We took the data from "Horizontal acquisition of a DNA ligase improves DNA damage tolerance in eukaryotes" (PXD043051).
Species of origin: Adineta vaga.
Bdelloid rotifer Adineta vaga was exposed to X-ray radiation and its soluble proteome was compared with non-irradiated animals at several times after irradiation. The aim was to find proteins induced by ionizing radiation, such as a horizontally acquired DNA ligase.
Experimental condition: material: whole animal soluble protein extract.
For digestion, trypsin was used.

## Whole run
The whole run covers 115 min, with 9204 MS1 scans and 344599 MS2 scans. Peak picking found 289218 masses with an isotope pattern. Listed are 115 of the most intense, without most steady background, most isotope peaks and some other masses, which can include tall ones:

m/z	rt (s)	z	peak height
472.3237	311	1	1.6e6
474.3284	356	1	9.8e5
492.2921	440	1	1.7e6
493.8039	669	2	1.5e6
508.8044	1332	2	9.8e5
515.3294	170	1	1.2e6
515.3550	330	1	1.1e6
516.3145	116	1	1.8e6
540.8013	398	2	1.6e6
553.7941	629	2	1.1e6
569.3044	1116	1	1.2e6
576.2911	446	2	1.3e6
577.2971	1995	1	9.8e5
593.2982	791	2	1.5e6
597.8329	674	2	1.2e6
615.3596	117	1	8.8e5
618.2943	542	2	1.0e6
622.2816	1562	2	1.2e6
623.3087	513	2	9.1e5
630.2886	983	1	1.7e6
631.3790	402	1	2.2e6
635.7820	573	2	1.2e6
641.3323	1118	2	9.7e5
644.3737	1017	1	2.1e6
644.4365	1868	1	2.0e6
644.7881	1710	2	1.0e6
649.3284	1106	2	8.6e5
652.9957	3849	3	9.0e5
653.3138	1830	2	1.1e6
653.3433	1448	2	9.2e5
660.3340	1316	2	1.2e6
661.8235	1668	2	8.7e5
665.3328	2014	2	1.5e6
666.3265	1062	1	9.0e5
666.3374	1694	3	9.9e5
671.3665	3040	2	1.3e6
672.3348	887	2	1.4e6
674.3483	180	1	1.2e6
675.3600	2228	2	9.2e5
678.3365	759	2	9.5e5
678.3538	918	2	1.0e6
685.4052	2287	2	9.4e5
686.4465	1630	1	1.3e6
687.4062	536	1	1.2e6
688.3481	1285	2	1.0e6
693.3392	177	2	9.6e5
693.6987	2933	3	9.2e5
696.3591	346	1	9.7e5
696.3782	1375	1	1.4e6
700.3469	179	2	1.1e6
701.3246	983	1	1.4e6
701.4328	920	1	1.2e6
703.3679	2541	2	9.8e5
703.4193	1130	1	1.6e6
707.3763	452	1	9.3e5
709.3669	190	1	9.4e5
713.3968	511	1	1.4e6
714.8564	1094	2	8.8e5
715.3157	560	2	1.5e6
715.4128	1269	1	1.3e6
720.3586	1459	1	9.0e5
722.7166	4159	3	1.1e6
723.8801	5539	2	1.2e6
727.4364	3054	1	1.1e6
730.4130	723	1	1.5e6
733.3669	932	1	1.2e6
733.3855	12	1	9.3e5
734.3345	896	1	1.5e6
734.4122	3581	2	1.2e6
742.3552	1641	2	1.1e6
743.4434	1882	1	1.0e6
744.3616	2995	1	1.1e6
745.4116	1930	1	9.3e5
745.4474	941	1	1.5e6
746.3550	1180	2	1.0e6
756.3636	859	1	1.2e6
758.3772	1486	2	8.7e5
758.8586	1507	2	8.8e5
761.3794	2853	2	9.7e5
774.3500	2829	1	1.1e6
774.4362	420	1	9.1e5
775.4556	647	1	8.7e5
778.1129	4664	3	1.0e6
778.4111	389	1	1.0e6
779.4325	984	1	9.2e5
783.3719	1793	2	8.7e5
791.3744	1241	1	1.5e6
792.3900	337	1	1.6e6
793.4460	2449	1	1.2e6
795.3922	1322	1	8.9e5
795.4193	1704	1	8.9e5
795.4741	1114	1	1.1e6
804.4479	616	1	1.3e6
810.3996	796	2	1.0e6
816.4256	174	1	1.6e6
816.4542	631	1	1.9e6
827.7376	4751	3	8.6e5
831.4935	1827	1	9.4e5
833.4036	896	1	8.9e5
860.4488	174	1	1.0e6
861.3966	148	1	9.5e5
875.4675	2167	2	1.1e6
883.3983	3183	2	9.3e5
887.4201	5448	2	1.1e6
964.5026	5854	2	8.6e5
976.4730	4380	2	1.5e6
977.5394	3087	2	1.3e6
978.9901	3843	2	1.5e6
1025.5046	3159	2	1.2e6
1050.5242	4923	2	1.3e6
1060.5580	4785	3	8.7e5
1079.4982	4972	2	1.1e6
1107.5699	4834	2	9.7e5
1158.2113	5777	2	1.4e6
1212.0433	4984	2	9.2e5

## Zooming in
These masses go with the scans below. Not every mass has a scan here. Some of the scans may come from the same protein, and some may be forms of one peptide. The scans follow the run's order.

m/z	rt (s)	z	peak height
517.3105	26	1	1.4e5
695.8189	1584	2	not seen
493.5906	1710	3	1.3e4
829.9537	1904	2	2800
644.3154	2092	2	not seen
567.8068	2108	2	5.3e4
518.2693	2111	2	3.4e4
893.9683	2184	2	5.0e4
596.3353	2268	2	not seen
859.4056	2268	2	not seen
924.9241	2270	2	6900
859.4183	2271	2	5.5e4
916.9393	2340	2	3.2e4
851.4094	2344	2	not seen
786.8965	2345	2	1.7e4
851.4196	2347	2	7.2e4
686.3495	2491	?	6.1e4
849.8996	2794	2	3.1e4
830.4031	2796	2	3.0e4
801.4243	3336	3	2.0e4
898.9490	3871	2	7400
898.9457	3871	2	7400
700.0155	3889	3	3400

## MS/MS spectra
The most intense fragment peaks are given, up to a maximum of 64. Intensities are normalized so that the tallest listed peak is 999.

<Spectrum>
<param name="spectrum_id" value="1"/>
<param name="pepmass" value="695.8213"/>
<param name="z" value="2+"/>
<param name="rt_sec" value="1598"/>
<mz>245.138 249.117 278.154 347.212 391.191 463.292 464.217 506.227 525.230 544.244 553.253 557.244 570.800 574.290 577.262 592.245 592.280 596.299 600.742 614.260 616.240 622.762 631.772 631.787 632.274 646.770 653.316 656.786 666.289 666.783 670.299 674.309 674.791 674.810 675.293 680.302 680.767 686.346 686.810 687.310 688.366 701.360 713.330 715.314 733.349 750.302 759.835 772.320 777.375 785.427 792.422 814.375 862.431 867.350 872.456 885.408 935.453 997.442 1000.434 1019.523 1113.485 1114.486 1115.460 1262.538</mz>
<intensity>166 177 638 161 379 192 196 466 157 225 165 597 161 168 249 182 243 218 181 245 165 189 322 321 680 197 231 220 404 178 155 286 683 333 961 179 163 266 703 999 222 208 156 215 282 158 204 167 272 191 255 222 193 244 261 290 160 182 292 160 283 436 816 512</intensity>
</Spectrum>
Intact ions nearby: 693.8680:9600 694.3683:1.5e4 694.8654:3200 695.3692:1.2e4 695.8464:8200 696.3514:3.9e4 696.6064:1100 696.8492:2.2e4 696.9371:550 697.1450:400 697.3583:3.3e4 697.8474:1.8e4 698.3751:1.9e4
Fragment annotation: 278.154 y2+ | 614.260 y5+ | 713.330 y6+ | 814.375 y7+ | 885.408 y8+ | 1000.434 y9+ | 1115.460 y10+ | 1262.538 y11+ | 631.772 y11++ | 391.191 b3+ | 506.227 b4+ | 577.262 b5+ | 777.375 b7+ | 1113.485 b10+ | 557.244 b10++ | 622.762 b11++ | 686.810 prec-H2O++ | 687.310 prec-NH3++
Sequences that fit: {"KFDDATVQADMK, carrying a sodium ion in place of a proton (+21.982 Da) at an undetermined site": "90%"}

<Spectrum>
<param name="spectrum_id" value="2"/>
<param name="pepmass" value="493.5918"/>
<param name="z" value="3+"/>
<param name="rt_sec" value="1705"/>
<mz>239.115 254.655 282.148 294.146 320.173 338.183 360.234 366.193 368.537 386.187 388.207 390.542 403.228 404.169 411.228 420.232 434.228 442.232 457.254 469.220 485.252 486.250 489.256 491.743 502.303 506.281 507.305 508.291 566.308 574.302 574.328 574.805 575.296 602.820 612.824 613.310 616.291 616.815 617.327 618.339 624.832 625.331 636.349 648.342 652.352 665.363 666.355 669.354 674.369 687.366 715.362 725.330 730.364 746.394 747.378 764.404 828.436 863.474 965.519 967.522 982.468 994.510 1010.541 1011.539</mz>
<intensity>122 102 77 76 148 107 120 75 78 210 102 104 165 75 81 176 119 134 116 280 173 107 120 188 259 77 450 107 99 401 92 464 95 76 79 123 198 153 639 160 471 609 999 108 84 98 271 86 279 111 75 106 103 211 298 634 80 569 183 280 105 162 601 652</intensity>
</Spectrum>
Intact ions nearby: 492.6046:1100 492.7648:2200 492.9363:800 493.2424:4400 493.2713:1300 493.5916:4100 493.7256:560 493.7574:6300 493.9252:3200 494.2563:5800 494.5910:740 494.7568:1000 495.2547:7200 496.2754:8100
Fragment annotation: 360.234 y2+ | 507.305 y3+ | 636.349 y4+ | 764.404 y5+ | 863.474 y6+ | 1010.541 y7+ | 574.302 y8++ | 624.832 y9++ | 674.369 y10++ | 469.220 b4+ | 616.291 b5+ | 715.362 b6+ | 618.339 y4-H2O+ | 746.394 y5-H2O+ | 747.378 y5-NH3+ | 665.363 y10-H2O++ | 687.366 a6+ | 239.115 int. TH | 320.173 int. VTH-H2O | 338.183 int. VTH | 485.252 int. VTHF | 574.805 y8++ isotope | 625.331 y9++ isotope | 1011.539 y7+ isotope
Sequences that fit: {"MVTHFVQEFK[Carbamidomethyl]R": "75%"}

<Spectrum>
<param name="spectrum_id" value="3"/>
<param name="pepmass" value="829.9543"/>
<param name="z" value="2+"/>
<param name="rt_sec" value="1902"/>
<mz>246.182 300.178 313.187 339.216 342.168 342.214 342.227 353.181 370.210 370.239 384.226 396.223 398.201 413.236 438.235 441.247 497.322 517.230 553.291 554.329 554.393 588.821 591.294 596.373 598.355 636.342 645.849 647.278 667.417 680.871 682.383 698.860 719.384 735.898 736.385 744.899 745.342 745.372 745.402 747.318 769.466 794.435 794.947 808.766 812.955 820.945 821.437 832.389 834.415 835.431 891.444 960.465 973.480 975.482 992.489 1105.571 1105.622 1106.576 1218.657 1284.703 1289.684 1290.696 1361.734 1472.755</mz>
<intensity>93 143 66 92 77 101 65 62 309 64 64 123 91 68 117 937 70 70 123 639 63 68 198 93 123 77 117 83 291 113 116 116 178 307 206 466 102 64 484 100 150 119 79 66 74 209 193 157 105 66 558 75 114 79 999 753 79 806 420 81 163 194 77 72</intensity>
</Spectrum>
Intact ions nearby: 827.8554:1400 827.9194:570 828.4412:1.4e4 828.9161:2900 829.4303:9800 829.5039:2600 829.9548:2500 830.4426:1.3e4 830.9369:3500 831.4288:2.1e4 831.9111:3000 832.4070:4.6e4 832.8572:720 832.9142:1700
Fragment annotation: 246.182 y2+ | 591.294 y5+ | 834.415 y7+ | 891.444 y8+ | 992.489 y9+ | 1105.571 y10+ | 553.291 y10++ | 1218.657 y11+ | 1289.684 y12+ | 680.871 y13++ | 744.899 y14++ | 794.435 y15++ | 370.210 b4+ | 441.247 b5+ | 554.329 b6+ | 667.417 b7+ | 636.342 y12-H2O++ | 735.898 y14-H2O++ | 736.385 y14-NH3++ | 353.181 b4-NH3+ | 698.860 b14-NH3++ | 342.214 a4+ | 820.945 prec-H2O++ | 821.437 prec-NH3++ | 384.226 int. QAAI | 745.402 y14++ isotope | 1106.576 y10+ isotope | 1290.696 y12+ isotope
Sequences that fit: {"AVQAAILTGDKSEEVK": "99%"}

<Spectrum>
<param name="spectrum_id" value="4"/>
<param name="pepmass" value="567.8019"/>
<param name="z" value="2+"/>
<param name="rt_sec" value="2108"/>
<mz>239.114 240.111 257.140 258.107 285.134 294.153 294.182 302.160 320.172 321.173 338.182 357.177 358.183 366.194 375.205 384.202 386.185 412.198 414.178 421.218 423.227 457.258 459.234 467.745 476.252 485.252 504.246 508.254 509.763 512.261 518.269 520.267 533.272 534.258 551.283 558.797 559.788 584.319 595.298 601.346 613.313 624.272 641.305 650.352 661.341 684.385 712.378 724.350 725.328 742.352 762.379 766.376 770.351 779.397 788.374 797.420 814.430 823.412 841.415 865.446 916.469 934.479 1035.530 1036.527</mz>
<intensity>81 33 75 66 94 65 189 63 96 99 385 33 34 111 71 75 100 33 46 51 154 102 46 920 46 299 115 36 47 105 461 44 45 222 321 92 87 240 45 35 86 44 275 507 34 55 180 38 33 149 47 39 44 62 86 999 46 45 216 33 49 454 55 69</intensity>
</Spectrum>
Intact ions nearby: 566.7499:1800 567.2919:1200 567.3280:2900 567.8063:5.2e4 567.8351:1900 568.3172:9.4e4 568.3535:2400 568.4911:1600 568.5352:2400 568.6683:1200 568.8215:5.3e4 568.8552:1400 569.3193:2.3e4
Fragment annotation: 294.182 y2+ | 423.227 y3+ | 551.283 y4+ | 650.352 y5+ | 797.420 y6+ | 934.479 y7+ | 467.745 y7++ | 1035.530 y8+ | 518.269 y8++ | 338.182 b3+ | 485.252 b4+ | 584.319 b5+ | 712.378 b6+ | 841.415 b7+ | 421.218 b7++ | 533.272 y4-H2O+ | 534.258 y4-NH3+ | 916.469 y7-H2O+ | 459.234 y7-NH3++ | 320.172 b3-H2O+ | 823.412 b7-H2O+ | 457.258 a4+ | 684.385 a6+ | 558.797 prec-H2O++ | 239.114 int. TH | 257.140 int. HF-CO | 258.107 int. QE | 285.134 int. HF | 357.177 int. VQE | 375.205 int. FVQ | 384.202 int. HFV | 386.185 int. THF | 504.246 int. FVQE | 512.261 int. HFVQ | 1036.527 y8+ isotope
Sequences that fit: {"VTHFVQEFK": "99%"}

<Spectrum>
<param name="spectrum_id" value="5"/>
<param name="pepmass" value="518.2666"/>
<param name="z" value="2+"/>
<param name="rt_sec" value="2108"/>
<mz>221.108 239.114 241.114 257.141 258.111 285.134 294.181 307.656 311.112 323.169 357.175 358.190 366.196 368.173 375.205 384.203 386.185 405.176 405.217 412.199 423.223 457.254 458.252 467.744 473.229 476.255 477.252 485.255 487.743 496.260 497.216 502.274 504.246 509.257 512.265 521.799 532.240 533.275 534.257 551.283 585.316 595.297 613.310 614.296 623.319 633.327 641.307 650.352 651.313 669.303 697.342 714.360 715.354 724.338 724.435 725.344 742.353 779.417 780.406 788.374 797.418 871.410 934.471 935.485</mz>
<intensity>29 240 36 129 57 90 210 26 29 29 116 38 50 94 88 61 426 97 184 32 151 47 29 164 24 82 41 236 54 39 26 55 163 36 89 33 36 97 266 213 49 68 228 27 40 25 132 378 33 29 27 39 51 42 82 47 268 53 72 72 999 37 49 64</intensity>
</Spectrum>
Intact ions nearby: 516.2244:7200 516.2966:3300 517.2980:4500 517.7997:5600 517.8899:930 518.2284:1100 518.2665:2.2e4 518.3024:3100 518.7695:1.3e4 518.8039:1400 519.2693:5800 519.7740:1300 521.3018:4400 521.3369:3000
Relative to scan 4, the neutral mass is about 99.07 Da lighter. Recurring here: scan 4's y2+, y3+, y4+, y5+, y6+, y7+ and y7++. Moved by the same mass: scan 4's b3+ to 239.114 (b2+ here), b4+ to 386.185 (b3+ here), b5+ to 485.255 (b4+ here), b6+ to 613.310 (b5+ here), b7+ to 742.353 (b6+ here).
Fragment annotation: 294.181 y2+ | 423.223 y3+ | 551.283 y4+ | 650.352 y5+ | 797.418 y6+ | 934.471 y7+ | 467.744 y7++ | 239.114 b2+ | 386.185 b3+ | 485.255 b4+ | 613.310 b5+ | 742.353 b6+ | 405.217 y3-H2O+ | 533.275 y4-H2O+ | 534.257 y4-NH3+ | 633.327 y5-NH3+ | 779.417 y6-H2O+ | 221.108 b2-H2O+ | 368.173 b3-H2O+ | 595.297 b5-H2O+ | 724.338 b6-H2O+ | 871.410 b7-H2O+ | 358.190 a3+ | 457.254 a4+ | 585.316 a5+ | 714.360 a6+ | 509.257 prec-H2O++ | 257.141 int. HF-CO | 258.111 int. QE | 285.134 int. HF | 357.175 int. VQE | 375.205 int. FVQ | 384.203 int. HFV | 405.176 int. QEF | 504.246 int. FVQE | 512.265 int. HFVQ
Sequences that fit: {"THFVQEFK": "99%"}

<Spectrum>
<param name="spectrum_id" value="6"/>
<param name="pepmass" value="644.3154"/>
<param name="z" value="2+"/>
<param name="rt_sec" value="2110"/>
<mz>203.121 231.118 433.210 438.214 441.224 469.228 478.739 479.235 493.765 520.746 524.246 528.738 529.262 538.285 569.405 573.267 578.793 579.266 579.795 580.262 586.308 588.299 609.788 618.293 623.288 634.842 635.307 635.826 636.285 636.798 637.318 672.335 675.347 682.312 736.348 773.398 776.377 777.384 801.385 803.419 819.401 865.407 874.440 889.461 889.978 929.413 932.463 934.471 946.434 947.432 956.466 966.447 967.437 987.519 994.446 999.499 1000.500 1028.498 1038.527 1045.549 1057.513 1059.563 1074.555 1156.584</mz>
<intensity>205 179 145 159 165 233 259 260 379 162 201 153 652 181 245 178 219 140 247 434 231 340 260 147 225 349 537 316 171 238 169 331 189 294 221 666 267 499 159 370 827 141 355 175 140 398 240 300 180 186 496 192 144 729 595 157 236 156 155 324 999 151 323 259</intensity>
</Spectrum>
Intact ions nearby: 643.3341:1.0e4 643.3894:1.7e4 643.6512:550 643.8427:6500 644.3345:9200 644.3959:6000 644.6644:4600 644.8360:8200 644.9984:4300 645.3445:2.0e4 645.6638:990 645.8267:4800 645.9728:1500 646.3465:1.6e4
Fragment annotation: no assignments
Sequences that fit: none found

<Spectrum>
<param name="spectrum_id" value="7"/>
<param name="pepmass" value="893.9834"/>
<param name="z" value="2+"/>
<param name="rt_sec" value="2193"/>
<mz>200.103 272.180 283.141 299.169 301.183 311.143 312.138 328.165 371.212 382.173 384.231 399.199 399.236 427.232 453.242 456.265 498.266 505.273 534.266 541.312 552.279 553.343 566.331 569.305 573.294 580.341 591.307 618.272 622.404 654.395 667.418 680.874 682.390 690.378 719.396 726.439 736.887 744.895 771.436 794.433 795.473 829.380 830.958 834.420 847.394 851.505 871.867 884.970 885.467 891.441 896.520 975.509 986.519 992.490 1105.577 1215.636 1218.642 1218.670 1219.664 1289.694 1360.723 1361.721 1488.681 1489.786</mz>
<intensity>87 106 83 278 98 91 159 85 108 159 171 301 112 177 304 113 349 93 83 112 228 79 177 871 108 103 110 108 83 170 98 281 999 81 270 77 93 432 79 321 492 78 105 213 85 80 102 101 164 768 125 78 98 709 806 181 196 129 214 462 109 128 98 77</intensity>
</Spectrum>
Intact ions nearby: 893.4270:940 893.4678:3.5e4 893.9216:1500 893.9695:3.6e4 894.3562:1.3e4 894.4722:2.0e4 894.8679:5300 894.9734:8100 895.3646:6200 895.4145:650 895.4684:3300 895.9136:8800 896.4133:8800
Against scan 3, the neutral mass is about 128.06 Da heavier. Recurring here: that scan's y8+, y9+, y10+, y11+, y12+, y13++, y14++ and y15++. Shifted by that mass: scan 3's b4+ to 498.266 (b6+ here), b5+ to 569.305 (b7+ here), b6+ to 682.390 (b8+ here), b7+ to 795.473 (b9+ here).
Fragment annotation: 591.307 y5+ | 719.396 y6+ | 834.420 y7+ | 891.441 y8+ | 992.490 y9+ | 1105.577 y10+ | 1218.670 y11+ | 1289.694 y12+ | 1360.723 y13+ | 680.874 y13++ | 744.895 y14++ | 794.433 y15++ | 200.103 b3+ | 299.169 b4+ | 427.232 b5+ | 498.266 b6+ | 569.305 b7+ | 682.390 b8+ | 795.473 b9+ | 896.520 b10+ | 573.294 y5-H2O+ | 552.279 b7-NH3+ | 399.236 a5+ | 541.312 a7+ | 654.395 a8+ | 884.970 prec-H2O++ | 885.467 prec-NH3++ | 1361.721 y13+ isotope
Sequences that fit: {"GAAVQAAILTGDKSEEVK": "99%"}

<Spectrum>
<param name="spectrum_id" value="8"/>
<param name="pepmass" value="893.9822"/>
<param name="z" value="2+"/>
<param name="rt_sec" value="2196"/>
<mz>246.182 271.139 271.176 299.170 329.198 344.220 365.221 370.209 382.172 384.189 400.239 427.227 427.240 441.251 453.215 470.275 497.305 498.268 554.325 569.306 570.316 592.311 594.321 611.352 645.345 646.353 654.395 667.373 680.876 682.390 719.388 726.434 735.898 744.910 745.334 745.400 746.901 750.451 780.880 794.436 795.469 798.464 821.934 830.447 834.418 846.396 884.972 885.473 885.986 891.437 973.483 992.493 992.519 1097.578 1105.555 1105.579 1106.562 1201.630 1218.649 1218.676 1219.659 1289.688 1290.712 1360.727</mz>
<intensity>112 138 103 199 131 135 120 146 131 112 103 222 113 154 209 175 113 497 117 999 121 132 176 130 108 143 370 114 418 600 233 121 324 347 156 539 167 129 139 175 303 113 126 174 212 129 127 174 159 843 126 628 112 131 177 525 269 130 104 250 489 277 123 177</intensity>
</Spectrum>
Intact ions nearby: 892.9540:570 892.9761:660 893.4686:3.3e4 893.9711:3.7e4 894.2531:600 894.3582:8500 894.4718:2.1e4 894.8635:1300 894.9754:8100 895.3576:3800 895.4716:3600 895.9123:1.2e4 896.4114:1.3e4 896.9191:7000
The same precursor as scan 7 and at about the same time. Shared peaks include that scan's y9+, y10+, y11+, y12+, y13+, y13++, y14++ and y15++.
Fragment annotation: 246.182 y2+ | 719.388 y6+ | 834.418 y7+ | 891.437 y8+ | 992.493 y9+ | 1105.579 y10+ | 1218.649 y11+ | 1289.688 y12+ | 645.345 y12++ | 1360.727 y13+ | 680.876 y13++ | 744.910 y14++ | 794.436 y15++ | 299.170 b4+ | 427.227 b5+ | 498.268 b6+ | 569.306 b7+ | 682.390 b8+ | 795.469 b9+ | 1201.630 y11-NH3+ | 735.898 y14-H2O++ | 271.176 a4+ | 654.395 a8+ | 884.972 prec-H2O++ | 885.473 prec-NH3++ | 271.139 int. QAA | 370.209 int. AAVQ
Sequences that fit: {"GAAVQAAILTGDKSEEVK": "99%"}

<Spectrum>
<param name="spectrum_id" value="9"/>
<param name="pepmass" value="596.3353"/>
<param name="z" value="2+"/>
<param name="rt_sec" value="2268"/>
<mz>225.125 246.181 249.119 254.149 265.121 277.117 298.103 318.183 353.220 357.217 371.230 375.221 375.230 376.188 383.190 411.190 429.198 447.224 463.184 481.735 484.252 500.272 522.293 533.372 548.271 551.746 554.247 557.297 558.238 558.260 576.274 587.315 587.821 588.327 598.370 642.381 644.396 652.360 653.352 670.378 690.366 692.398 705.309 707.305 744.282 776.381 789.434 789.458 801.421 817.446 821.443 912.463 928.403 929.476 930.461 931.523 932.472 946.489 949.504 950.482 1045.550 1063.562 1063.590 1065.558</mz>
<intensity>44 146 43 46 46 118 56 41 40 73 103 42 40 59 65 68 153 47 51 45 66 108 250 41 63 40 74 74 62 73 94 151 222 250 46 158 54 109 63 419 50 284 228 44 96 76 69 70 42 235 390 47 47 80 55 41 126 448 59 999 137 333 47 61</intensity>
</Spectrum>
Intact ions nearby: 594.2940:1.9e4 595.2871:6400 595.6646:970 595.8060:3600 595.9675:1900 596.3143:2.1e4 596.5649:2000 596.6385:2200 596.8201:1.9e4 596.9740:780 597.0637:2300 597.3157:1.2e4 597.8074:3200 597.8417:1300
Fragment annotation: 246.181 y2+ | 375.221 y3+ | 522.293 y4+ | 692.398 y6+ | 821.443 y7+ | 950.482 y8+ | 1063.562 y9+ | 371.230 b3+ | 500.272 b4+ | 557.297 b5+ | 670.378 b6+ | 817.446 b7+ | 946.489 b8+ | 1045.550 b9+ | 357.217 y3-H2O+ | 932.472 y8-H2O+ | 353.220 b3-H2O+ | 652.360 b6-H2O+ | 653.352 b6-NH3+ | 642.381 a6+ | 587.821 prec-NH3++ | 277.117 int. FE | 318.183 int. GIF | 376.188 int. FEV | 429.198 int. IEEG | 447.224 int. EGIF | 588.327 prec-NH3++ isotope
Sequences that fit: {"KIEEGIFEVK": "99%"}

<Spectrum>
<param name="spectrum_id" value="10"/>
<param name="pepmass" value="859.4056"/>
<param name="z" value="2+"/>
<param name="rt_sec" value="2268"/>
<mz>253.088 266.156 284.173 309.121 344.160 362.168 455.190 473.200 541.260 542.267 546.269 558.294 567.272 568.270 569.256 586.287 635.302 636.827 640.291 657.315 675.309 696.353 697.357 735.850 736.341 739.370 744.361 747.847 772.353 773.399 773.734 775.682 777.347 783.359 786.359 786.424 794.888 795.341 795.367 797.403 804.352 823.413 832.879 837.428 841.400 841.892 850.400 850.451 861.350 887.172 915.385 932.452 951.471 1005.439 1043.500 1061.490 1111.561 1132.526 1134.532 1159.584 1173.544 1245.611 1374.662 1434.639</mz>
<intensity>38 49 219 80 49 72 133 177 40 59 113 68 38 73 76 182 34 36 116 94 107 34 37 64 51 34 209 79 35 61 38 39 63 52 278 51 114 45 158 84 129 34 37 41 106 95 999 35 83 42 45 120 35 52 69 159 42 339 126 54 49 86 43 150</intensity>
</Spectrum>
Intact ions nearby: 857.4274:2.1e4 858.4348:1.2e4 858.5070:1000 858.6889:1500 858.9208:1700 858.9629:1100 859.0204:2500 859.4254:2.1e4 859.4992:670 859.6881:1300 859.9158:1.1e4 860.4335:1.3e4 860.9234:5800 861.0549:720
Fragment annotation: 284.173 y2+ | 804.352 y6+ | 932.452 y7+ | 1061.490 y8+ | 1132.526 y9+ | 1245.611 y10+ | 744.361 y12++ | 794.888 y13++ | 473.200 b4+ | 586.287 b5+ | 657.315 b6+ | 786.359 b7+ | 1434.639 b12+ | 542.267 y4-H2O+ | 735.850 y12-NH3++ | 455.190 b4-H2O+ | 568.270 b5-H2O+ | 569.256 b5-NH3+ | 640.291 b6-NH3+ | 777.347 b13-H2O++ | 850.400 prec-H2O++
Sequences that fit: {"ETNQLAEKDEFEHK": "98%"}

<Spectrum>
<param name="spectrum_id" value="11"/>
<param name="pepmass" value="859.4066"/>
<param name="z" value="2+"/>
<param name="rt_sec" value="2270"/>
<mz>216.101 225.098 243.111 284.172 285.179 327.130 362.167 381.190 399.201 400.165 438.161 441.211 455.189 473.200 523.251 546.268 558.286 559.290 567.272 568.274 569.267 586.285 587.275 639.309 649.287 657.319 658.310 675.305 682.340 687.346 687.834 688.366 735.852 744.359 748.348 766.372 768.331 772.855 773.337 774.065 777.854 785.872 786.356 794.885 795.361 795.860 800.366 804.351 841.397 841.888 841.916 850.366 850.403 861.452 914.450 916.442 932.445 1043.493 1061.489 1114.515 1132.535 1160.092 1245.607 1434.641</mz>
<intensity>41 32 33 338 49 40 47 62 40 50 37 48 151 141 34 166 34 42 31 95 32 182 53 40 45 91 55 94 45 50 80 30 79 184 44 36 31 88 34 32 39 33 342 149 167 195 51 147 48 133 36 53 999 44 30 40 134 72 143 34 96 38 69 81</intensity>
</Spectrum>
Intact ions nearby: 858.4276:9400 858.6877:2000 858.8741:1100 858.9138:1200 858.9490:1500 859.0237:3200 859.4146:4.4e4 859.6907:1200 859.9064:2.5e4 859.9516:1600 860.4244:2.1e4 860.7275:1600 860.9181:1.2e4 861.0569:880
Same precursor as scan 10 and at about the same time. Shared peaks include that scan's y2+, y6+, y7+, y8+, y9+, y10+, y12++ and y13++.
Fragment annotation: 284.172 y2+ | 804.351 y6+ | 932.445 y7+ | 1061.489 y8+ | 1132.535 y9+ | 1245.607 y10+ | 687.346 y11++ | 744.359 y12++ | 794.885 y13++ | 473.200 b4+ | 586.285 b5+ | 657.319 b6+ | 786.356 b7+ | 914.450 b8+ | 1434.641 b12+ | 1043.493 y8-H2O+ | 1114.515 y9-H2O+ | 735.852 y12-NH3++ | 785.872 y13-H2O++ | 327.130 b3-H2O+ | 455.189 b4-H2O+ | 568.274 b5-H2O+ | 639.309 b6-H2O+ | 558.286 a5+ | 850.403 prec-H2O++
Sequences that fit: {"ETNQLAEKDEFEHK": "99%"}

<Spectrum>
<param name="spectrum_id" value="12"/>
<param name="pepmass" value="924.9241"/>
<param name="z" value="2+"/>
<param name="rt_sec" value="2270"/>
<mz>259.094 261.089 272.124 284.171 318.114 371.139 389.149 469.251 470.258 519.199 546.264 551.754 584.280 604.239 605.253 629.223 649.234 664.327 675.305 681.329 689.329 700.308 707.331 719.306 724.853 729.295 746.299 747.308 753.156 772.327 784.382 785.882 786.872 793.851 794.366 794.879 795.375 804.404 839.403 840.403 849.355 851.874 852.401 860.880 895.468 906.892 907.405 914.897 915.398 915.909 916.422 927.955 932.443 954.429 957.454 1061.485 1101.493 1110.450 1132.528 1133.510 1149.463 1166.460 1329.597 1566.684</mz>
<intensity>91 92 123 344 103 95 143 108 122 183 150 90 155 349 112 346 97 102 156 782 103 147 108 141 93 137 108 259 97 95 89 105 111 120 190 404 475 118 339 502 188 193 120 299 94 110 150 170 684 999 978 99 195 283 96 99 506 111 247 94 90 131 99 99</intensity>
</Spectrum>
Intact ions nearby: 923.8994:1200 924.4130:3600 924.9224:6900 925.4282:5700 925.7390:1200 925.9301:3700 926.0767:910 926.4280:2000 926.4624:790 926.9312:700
Compared with scan 11, this peptide measures about 131.03 Da heavier. Shared peaks include scan 11's y2+, y7+, y8+, y9+ and y13++. Shifted by that mass: that scan's b4+ to 604.239 (b5+ here).
Fragment annotation: 284.171 y2+ | 689.329 y5+ | 932.443 y7+ | 1061.485 y8+ | 1132.528 y9+ | 794.879 y13++ | 261.089 b2+ | 604.239 b5+ | 851.874 b14++ | 785.882 y13-H2O++ | 700.308 b6-NH3+ | 915.909 prec-H2O++ | 916.422 prec-NH3++ | 795.375 y13++ isotope
Sequences that fit: {"METNQLAEKDEFEHK": "99%"}

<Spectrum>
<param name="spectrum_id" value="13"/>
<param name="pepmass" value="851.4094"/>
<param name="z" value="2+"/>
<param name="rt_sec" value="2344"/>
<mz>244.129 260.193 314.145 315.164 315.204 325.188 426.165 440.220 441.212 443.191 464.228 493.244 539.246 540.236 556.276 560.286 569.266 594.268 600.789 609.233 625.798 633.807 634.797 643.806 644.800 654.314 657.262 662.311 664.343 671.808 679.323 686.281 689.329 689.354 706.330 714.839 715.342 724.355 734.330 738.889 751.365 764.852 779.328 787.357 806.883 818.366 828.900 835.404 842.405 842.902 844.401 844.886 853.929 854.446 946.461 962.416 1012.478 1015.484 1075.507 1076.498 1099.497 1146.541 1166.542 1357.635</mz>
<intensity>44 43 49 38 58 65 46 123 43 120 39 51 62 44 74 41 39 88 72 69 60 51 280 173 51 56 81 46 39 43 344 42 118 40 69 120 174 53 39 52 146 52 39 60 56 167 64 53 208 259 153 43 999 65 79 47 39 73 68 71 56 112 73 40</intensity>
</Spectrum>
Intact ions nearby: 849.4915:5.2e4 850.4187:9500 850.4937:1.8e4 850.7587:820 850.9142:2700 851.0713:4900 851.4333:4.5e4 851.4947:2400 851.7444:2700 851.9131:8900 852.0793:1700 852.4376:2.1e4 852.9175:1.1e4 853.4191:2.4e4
Fragment annotation: 560.286 y4+ | 689.329 y5+ | 818.366 y6+ | 946.461 y7+ | 1075.507 y8+ | 1146.541 y9+ | 751.365 y12++ | 443.191 b4+ | 556.276 b5+ | 426.165 b4-NH3+ | 539.246 b5-NH3+ | 842.405 prec-H2O++ | 842.902 prec-NH3++ | 314.145 int. ANQ
Sequences that fit: {"EANQLAEKEEFEHK": "99%"}

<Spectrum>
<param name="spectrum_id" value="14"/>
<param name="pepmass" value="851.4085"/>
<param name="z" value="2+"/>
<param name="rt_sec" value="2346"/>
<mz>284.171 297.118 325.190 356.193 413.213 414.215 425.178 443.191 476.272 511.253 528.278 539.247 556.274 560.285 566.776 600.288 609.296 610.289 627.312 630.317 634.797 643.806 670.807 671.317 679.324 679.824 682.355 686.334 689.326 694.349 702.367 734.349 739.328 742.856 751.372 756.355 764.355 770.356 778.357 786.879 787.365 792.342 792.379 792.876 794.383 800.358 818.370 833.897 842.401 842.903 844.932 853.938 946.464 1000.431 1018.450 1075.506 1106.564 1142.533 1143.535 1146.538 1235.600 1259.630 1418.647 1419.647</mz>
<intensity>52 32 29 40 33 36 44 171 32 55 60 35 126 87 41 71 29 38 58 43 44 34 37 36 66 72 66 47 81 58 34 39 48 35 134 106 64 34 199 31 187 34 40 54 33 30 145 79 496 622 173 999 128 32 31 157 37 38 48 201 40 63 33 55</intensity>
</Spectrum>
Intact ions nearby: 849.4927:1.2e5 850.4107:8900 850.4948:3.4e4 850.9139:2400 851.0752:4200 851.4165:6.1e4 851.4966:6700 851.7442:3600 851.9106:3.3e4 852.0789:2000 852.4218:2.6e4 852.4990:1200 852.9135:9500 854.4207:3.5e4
Same precursor as scan 13 and at about the same time. Shared peaks include that scan's b5+, y4+, y5+, y6+, y7+, y8+, y9+ and y12++.
Fragment annotation: 284.171 y2+ | 413.213 y3+ | 560.285 y4+ | 689.326 y5+ | 818.370 y6+ | 946.464 y7+ | 1075.506 y8+ | 1146.538 y9+ | 1259.630 y10+ | 630.317 y10++ | 694.349 y11++ | 751.372 y12++ | 786.879 y13++ | 443.191 b4+ | 556.274 b5+ | 627.312 b6+ | 756.355 b7+ | 1142.533 b10+ | 1418.647 b12+ | 778.357 b13++ | 671.317 y5-H2O+ | 800.358 y6-H2O+ | 742.856 y12-NH3++ | 297.118 b3-H2O+ | 425.178 b4-H2O+ | 539.247 b5-NH3+ | 609.296 b6-H2O+ | 610.289 b6-NH3+ | 739.328 b7-NH3+ | 528.278 a5+ | 842.401 prec-H2O++ | 842.903 prec-NH3++ | 356.193 int. NQL | 1143.535 b10+ isotope | 1419.647 b12+ isotope
Sequences that fit: {"EANQLAEKEEFEHK": "99%"}

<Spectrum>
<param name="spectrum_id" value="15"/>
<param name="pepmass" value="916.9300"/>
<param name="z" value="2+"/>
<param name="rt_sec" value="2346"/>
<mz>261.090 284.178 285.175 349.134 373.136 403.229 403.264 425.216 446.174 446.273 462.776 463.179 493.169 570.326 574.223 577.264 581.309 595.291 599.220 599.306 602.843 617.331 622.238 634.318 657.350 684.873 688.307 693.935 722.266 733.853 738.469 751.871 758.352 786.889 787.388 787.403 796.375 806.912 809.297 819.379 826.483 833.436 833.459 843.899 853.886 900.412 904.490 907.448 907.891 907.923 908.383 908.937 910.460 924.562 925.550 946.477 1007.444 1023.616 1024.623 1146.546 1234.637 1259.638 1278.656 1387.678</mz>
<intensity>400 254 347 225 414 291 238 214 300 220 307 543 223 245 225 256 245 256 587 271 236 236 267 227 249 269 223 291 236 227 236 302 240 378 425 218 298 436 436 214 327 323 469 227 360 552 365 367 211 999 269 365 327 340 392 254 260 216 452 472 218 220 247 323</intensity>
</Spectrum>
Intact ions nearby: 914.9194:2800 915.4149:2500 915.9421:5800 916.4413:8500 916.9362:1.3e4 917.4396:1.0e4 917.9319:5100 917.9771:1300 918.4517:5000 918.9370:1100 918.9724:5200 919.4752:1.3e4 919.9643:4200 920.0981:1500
Against scan 13, this peptide measures about 131.04 Da heavier. The peaks in common include that scan's y7+ and y9+. Shifted by that mass: scan 13's b4+ to 574.223 (b5+ here).
Fragment annotation: 946.477 y7+ | 1146.546 y9+ | 1259.638 y10+ | 1387.678 y11+ | 786.889 y13++ | 261.090 b2+ | 446.174 b4+ | 574.223 b5+ | 758.352 b7+ | 907.923 prec-H2O++ | 787.388 y13++ isotope
Sequences that fit: {"MEANQLAEKEEFEHK": "85%"}

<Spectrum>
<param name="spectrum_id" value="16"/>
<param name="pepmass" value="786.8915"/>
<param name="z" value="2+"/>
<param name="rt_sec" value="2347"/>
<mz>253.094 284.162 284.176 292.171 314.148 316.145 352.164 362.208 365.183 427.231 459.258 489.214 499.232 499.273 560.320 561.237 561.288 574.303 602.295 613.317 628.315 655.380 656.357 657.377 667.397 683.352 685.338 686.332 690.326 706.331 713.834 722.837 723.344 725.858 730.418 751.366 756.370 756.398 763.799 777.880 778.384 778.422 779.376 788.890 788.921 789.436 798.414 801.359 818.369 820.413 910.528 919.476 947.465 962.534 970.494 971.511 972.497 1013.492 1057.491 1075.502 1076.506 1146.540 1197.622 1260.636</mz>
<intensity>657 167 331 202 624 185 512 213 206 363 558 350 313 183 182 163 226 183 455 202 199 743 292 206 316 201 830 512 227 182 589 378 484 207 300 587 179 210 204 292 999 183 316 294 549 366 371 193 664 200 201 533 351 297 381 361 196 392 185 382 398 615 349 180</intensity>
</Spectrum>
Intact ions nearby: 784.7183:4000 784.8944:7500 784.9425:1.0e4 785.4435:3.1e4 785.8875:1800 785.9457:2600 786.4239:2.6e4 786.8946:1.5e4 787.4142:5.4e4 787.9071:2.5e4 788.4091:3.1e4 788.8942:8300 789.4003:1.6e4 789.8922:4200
Relative to scan 14, the neutral mass is about 129.03 Da lighter. Shared peaks include that scan's y2+, y6+, y8+, y9+ and y12++. Shifted by that mass, divided by the ion's charge: scan 14's b4+ to 314.148 (b3+ here), b5+ to 427.231 (b4+ here), b10+ to 1013.492 (b9+ here), b13++ to 713.834 (b12++ here).
Fragment annotation: 284.176 y2+ | 818.369 y6+ | 1075.502 y8+ | 1146.540 y9+ | 751.366 y12++ | 314.148 b3+ | 427.231 b4+ | 1013.492 b9+ | 713.834 b12++ | 1057.491 y8-H2O+ | 685.338 y11-H2O++ | 777.880 prec-H2O++ | 778.384 prec-NH3++ | 1076.506 y8+ isotope
Sequences that fit: {"ANQLAEKEEFEHK": "99%"}

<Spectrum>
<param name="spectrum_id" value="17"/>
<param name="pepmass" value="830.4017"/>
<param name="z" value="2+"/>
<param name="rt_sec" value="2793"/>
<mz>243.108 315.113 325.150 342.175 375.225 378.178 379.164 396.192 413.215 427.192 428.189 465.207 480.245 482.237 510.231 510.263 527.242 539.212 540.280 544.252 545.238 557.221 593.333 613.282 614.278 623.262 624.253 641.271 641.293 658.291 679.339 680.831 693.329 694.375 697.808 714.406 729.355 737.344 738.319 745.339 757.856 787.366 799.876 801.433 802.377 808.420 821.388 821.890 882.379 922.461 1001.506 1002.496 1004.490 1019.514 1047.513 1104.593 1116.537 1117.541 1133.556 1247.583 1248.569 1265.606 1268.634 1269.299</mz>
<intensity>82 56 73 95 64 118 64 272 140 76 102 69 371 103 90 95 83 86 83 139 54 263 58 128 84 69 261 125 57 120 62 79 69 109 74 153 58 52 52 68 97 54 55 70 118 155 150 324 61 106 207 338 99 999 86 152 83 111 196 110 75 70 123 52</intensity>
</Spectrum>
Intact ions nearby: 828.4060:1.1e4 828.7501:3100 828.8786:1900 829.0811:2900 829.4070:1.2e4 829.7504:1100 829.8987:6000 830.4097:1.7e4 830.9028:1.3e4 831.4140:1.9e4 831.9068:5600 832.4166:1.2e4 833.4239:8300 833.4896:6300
Fragment annotation: 480.245 y4+ | 593.333 y5+ | 694.375 y6+ | 808.420 y7+ | 922.461 y8+ | 1019.514 y9+ | 510.263 y9++ | 1116.537 y10+ | 1247.583 y11+ | 243.108 b2+ | 342.175 b3+ | 413.215 b4+ | 544.252 b5+ | 641.271 b6+ | 738.319 b7+ | 1001.506 y9-H2O+ | 1002.496 y9-NH3+ | 325.150 b3-NH3+ | 396.192 b4-NH3+ | 623.262 b6-H2O+ | 624.253 b6-NH3+ | 821.388 prec-H2O++ | 821.890 prec-NH3++ | 427.192 int. PNNT | 540.280 int. PNNTI | 1117.541 y10+ isotope
Sequences that fit: {"NQVAMN[Ammonia-loss]PNNTIFDAK": "65%"}

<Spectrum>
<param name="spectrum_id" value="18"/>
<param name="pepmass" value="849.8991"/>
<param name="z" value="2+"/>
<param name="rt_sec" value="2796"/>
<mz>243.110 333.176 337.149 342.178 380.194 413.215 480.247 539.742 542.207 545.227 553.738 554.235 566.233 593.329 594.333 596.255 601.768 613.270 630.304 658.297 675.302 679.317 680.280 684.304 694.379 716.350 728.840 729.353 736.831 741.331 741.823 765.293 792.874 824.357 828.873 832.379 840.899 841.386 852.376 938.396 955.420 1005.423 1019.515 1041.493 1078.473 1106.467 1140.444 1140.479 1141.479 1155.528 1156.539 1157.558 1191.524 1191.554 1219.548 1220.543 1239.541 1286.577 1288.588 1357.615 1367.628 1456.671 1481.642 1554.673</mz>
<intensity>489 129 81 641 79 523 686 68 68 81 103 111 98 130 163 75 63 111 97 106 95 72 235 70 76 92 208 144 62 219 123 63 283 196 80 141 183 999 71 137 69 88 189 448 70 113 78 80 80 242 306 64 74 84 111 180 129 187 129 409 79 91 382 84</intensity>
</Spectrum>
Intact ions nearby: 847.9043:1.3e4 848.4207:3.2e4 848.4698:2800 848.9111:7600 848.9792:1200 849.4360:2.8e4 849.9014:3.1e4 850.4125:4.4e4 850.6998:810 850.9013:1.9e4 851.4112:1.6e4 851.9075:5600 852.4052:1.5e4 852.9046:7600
Fragment annotation: no assignments
Sequences that fit: none found

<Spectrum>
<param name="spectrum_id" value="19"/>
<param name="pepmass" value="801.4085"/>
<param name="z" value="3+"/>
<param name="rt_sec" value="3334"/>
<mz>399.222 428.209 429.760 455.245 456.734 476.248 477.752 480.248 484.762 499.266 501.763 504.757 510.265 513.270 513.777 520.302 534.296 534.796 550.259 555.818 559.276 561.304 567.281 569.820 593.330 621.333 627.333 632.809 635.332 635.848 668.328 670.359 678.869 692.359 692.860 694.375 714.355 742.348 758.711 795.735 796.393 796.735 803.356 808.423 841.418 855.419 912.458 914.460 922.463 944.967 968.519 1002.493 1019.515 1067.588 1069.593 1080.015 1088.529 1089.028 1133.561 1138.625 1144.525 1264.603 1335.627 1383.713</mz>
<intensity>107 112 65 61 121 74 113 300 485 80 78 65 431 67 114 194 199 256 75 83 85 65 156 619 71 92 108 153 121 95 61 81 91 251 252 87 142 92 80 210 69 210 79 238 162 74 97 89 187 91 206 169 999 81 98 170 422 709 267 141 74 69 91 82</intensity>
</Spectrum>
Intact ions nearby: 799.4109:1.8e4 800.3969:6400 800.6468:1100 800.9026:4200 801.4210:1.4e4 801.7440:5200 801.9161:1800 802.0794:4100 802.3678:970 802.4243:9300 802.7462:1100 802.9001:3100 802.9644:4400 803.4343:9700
Fragment annotation: 480.248 y4+ | 593.330 y5+ | 694.375 y6+ | 808.423 y7+ | 922.463 y8+ | 1019.515 y9+ | 510.265 y9++ | 1133.561 y10+ | 567.281 y10++ | 1264.603 y11+ | 632.809 y11++ | 1335.627 y12+ | 668.328 y12++ | 1002.493 y18++ | 1088.529 y20++ | 399.222 b4+ | 968.519 b9+ | 484.762 b9++ | 1067.588 b10+ | 534.296 b10++ | 1138.625 b11+ | 569.820 b11++ | 635.332 b12++ | 1383.713 b13+ | 692.359 b13++ | 1080.015 y20-NH3++ | 476.248 b9-NH3++ | 561.304 b11-NH3++ | 795.735 prec-NH3+++ | 499.266 int. AK[Carbamidomethyl]NQ | 534.796 b10++ isotope | 692.860 b13++ isotope | 1089.028 y20++ isotope
Sequences that fit: {"LIGDAAK[Carbamidomethyl]NQVAMNPNNTIFDAK": "65%"}

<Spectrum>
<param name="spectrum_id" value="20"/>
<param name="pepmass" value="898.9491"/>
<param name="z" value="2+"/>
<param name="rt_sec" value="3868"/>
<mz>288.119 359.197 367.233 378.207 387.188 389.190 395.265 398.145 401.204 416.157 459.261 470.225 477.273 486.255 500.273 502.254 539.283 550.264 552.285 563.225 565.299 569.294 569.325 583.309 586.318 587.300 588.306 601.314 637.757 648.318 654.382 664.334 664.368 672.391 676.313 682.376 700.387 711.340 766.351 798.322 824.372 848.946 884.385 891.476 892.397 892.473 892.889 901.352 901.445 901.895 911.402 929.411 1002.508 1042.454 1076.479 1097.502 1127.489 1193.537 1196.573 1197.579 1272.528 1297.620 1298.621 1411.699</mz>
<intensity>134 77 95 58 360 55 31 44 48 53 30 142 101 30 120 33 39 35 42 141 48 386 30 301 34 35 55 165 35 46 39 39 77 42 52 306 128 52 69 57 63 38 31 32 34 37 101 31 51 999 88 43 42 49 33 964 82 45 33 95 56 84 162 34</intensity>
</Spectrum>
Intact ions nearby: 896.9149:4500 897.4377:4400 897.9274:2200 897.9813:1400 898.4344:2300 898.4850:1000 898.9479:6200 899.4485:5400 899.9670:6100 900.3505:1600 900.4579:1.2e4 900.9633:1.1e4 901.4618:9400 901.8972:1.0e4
Fragment annotation: 766.351 y6+ | 929.411 y7+ | 1097.502 y9+ | 1196.573 y10+ | 1297.620 y11+ | 288.119 b3+ | 387.188 b4+ | 500.273 b5+ | 601.314 b6+ | 700.387 b7+ | 911.402 y7-H2O+ | 583.309 b6-H2O+ | 682.376 b7-H2O+ | 672.391 a7+
Sequences that fit: {"SEAVITVPAYFNDSQR": "90%"}

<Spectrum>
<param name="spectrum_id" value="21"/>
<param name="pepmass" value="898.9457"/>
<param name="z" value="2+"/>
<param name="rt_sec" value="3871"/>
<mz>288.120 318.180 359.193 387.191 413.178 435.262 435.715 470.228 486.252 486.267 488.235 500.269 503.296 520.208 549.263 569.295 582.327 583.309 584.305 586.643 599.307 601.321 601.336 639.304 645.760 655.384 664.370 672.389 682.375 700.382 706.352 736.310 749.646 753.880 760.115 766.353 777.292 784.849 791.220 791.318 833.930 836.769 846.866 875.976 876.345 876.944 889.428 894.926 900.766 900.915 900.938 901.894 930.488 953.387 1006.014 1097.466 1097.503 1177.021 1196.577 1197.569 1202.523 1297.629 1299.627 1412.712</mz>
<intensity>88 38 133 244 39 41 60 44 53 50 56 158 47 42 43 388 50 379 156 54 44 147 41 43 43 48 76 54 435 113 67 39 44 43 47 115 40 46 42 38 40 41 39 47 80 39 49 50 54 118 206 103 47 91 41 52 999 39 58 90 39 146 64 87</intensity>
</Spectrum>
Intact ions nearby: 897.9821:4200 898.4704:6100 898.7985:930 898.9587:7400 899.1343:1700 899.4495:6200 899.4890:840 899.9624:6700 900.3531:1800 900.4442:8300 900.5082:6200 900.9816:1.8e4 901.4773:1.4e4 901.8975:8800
Same precursor as scan 20 and at about the same time. Shared peaks include scan 20's b4+, b5+, b6+, b7+, y6+, y9+, y10+ and y11+.
Fragment annotation: 766.353 y6+ | 1097.503 y9+ | 549.263 y9++ | 1196.577 y10+ | 1297.629 y11+ | 288.120 b3+ | 387.191 b4+ | 500.269 b5+ | 601.321 b6+ | 700.382 b7+ | 583.309 b6-H2O+ | 682.375 b7-H2O+ | 359.193 a4+
Sequences that fit: {"SEAVITVPAYFNDSQR": "90%"}

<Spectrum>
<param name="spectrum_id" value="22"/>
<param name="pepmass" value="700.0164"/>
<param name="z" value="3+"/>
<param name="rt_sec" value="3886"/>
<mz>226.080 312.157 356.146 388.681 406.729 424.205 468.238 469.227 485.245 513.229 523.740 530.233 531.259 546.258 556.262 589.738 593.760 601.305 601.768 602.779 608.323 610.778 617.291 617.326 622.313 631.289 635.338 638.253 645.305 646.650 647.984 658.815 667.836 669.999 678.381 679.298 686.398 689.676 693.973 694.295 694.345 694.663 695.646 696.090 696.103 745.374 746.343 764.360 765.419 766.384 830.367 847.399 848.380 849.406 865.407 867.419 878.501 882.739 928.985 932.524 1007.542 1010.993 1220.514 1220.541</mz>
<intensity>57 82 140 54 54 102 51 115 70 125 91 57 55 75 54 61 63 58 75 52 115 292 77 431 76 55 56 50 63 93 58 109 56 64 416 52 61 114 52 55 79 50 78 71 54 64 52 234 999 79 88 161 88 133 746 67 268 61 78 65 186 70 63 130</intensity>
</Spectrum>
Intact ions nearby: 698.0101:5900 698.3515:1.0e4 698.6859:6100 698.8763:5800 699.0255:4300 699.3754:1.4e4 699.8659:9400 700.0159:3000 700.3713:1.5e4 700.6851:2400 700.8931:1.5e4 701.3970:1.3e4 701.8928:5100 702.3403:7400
Fragment annotation: 678.381 y6+ | 765.419 y7+ | 878.501 y8+ | 1007.542 y9+ | 617.326 y11++ | 667.836 y12++ | 617.291 b5+ | 764.360 b6+ | 865.407 b7+ | 546.258 b9++ | 1220.541 b10+ | 610.778 b10++ | 608.323 y11-H2O++ | 226.080 b2-H2O+ | 513.229 b4-NH3+ | 746.343 b6-H2O+ | 847.399 b7-H2O+ | 848.380 b7-NH3+ | 424.205 b7-H2O++ | 601.768 b10-H2O++ | 658.815 b11-NH3++ | 694.345 prec-NH3+++ | 356.146 int. PEE | 469.227 int. PEEI | 556.262 int. PEEIS
Sequences that fit: {"NETK[Carbamidomethyl]SFTPEEISSMVLTK": "35%"}

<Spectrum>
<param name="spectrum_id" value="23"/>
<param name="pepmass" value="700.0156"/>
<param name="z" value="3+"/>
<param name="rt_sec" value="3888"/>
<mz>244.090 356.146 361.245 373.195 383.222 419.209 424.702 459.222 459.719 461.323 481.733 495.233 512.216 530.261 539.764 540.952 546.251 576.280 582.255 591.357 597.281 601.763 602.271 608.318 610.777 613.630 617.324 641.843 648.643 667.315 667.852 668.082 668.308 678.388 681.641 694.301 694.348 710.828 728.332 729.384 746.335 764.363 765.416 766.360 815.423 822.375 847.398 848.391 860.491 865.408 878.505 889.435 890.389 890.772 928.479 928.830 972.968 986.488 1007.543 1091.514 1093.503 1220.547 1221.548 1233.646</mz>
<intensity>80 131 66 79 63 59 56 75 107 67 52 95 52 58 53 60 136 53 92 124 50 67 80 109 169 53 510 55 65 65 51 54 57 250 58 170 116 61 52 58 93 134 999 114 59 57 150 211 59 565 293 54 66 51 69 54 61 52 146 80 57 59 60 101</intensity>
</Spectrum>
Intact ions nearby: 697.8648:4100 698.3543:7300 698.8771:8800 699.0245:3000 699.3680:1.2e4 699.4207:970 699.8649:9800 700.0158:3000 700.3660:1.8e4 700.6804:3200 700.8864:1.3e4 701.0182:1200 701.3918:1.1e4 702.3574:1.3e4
Fragment annotation: 361.245 y3+ | 591.357 y5+ | 678.388 y6+ | 765.416 y7+ | 878.505 y8+ | 1007.543 y9+ | 1233.646 y11+ | 617.324 y11++ | 667.852 y12++ | 244.090 b2+ | 530.261 b4+ | 764.363 b6+ | 865.408 b7+ | 481.733 b8++ | 1091.514 b9+ | 546.251 b9++ | 1220.547 b10+ | 610.777 b10++ | 667.315 b11++ | 710.828 b12++ | 860.491 y8-H2O+ | 608.318 y11-H2O++ | 746.335 b6-H2O+ | 847.398 b7-H2O+ | 848.391 b7-NH3+ | 601.763 b10-H2O++ | 602.271 b10-NH3++ | 694.348 prec-NH3+++ | 356.146 int. PEE | 1221.548 b10+ isotope
Sequences that fit: {"NETK[Carbamidomethyl]SFTPEEISSMVLTK": "70%"}

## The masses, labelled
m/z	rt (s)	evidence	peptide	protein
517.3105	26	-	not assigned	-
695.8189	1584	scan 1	KFDDATVQADMK + a sodium ion in place of a proton (+21.982 Da) (site open)	a variant or close relative of Heat shock protein 70 (A0A815IB00)
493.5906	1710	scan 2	MVTHFVQEFK[Carbamidomethyl]R (uncertain)	a variant or close relative of Heat shock protein 70 (A0A815IB00), if the peptide is right
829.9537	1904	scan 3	AVQAAILTGDKSEEVK	a variant or close relative of Heat shock protein 70 (A0A815IB00)
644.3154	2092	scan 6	not assigned	-
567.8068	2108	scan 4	VTHFVQEFK	a variant or close relative of Heat shock protein 70 (A0A815IB00)
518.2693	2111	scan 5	THFVQEFK	a variant or close relative of Heat shock protein 70 (A0A815IB00)
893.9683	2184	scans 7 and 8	GAAVQAAILTGDKSEEVK	a variant or close relative of Heat shock protein 70 (A0A815IB00)
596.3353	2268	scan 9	KIEEGIFEVK	a variant or close relative of Heat shock protein 70 (A0A815IB00)
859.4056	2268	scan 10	ETNQLAEKDEFEHK	a variant or close relative of Heat shock protein 70 (A0A815IB00)
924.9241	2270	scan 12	METNQLAEKDEFEHK	a variant or close relative of Heat shock protein 70 (A0A815IB00)
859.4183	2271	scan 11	ETNQLAEKDEFEHK	a variant or close relative of Heat shock protein 70 (A0A815IB00)
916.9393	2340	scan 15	MEANQLAEKEEFEHK	a variant or close relative of Heat shock protein 70 (A0A815IB00)
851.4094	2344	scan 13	EANQLAEKEEFEHK	a variant or close relative of Heat shock protein 70 (A0A815IB00)
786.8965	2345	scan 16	ANQLAEKEEFEHK	a variant or close relative of Heat shock protein 70 (A0A815IB00)
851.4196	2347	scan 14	EANQLAEKEEFEHK	a variant or close relative of Heat shock protein 70 (A0A815IB00)
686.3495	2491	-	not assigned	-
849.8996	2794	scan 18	not assigned	-
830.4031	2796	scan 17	NQVAMN[Ammonia-loss]PNNTIFDAK (uncertain)	a variant or close relative of Heat shock protein 70 (A0A815IB00), if the peptide is right
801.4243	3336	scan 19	LIGDAAK[Carbamidomethyl]NQVAMNPNNTIFDAK (uncertain)	a variant or close relative of Heat shock protein 70 (A0A815IB00), if the peptide is right
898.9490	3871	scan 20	SEAVITVPAYFNDSQR	a variant or close relative of Heat shock protein 70 (A0A815IB00)
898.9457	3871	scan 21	SEAVITVPAYFNDSQR	a variant or close relative of Heat shock protein 70 (A0A815IB00)
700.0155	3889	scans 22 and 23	NETK[Carbamidomethyl]SFTPEEISSMVLTK (uncertain)	a variant or close relative of Heat shock protein 70 (A0A815IB00), if the peptide is right

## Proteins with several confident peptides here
- Scans 1, 3, 4, 5, 7, 8, 9, 10, 11, 12, 13, 14, 15, 16, 20 and 21: 12 peptides of Heat shock protein 70 (XAT740_LOCUS32156, A0A815IB00, Adineta ricciae) or of its close relatives. Scans 2, 17, 19, 22 and 23 may belong here too.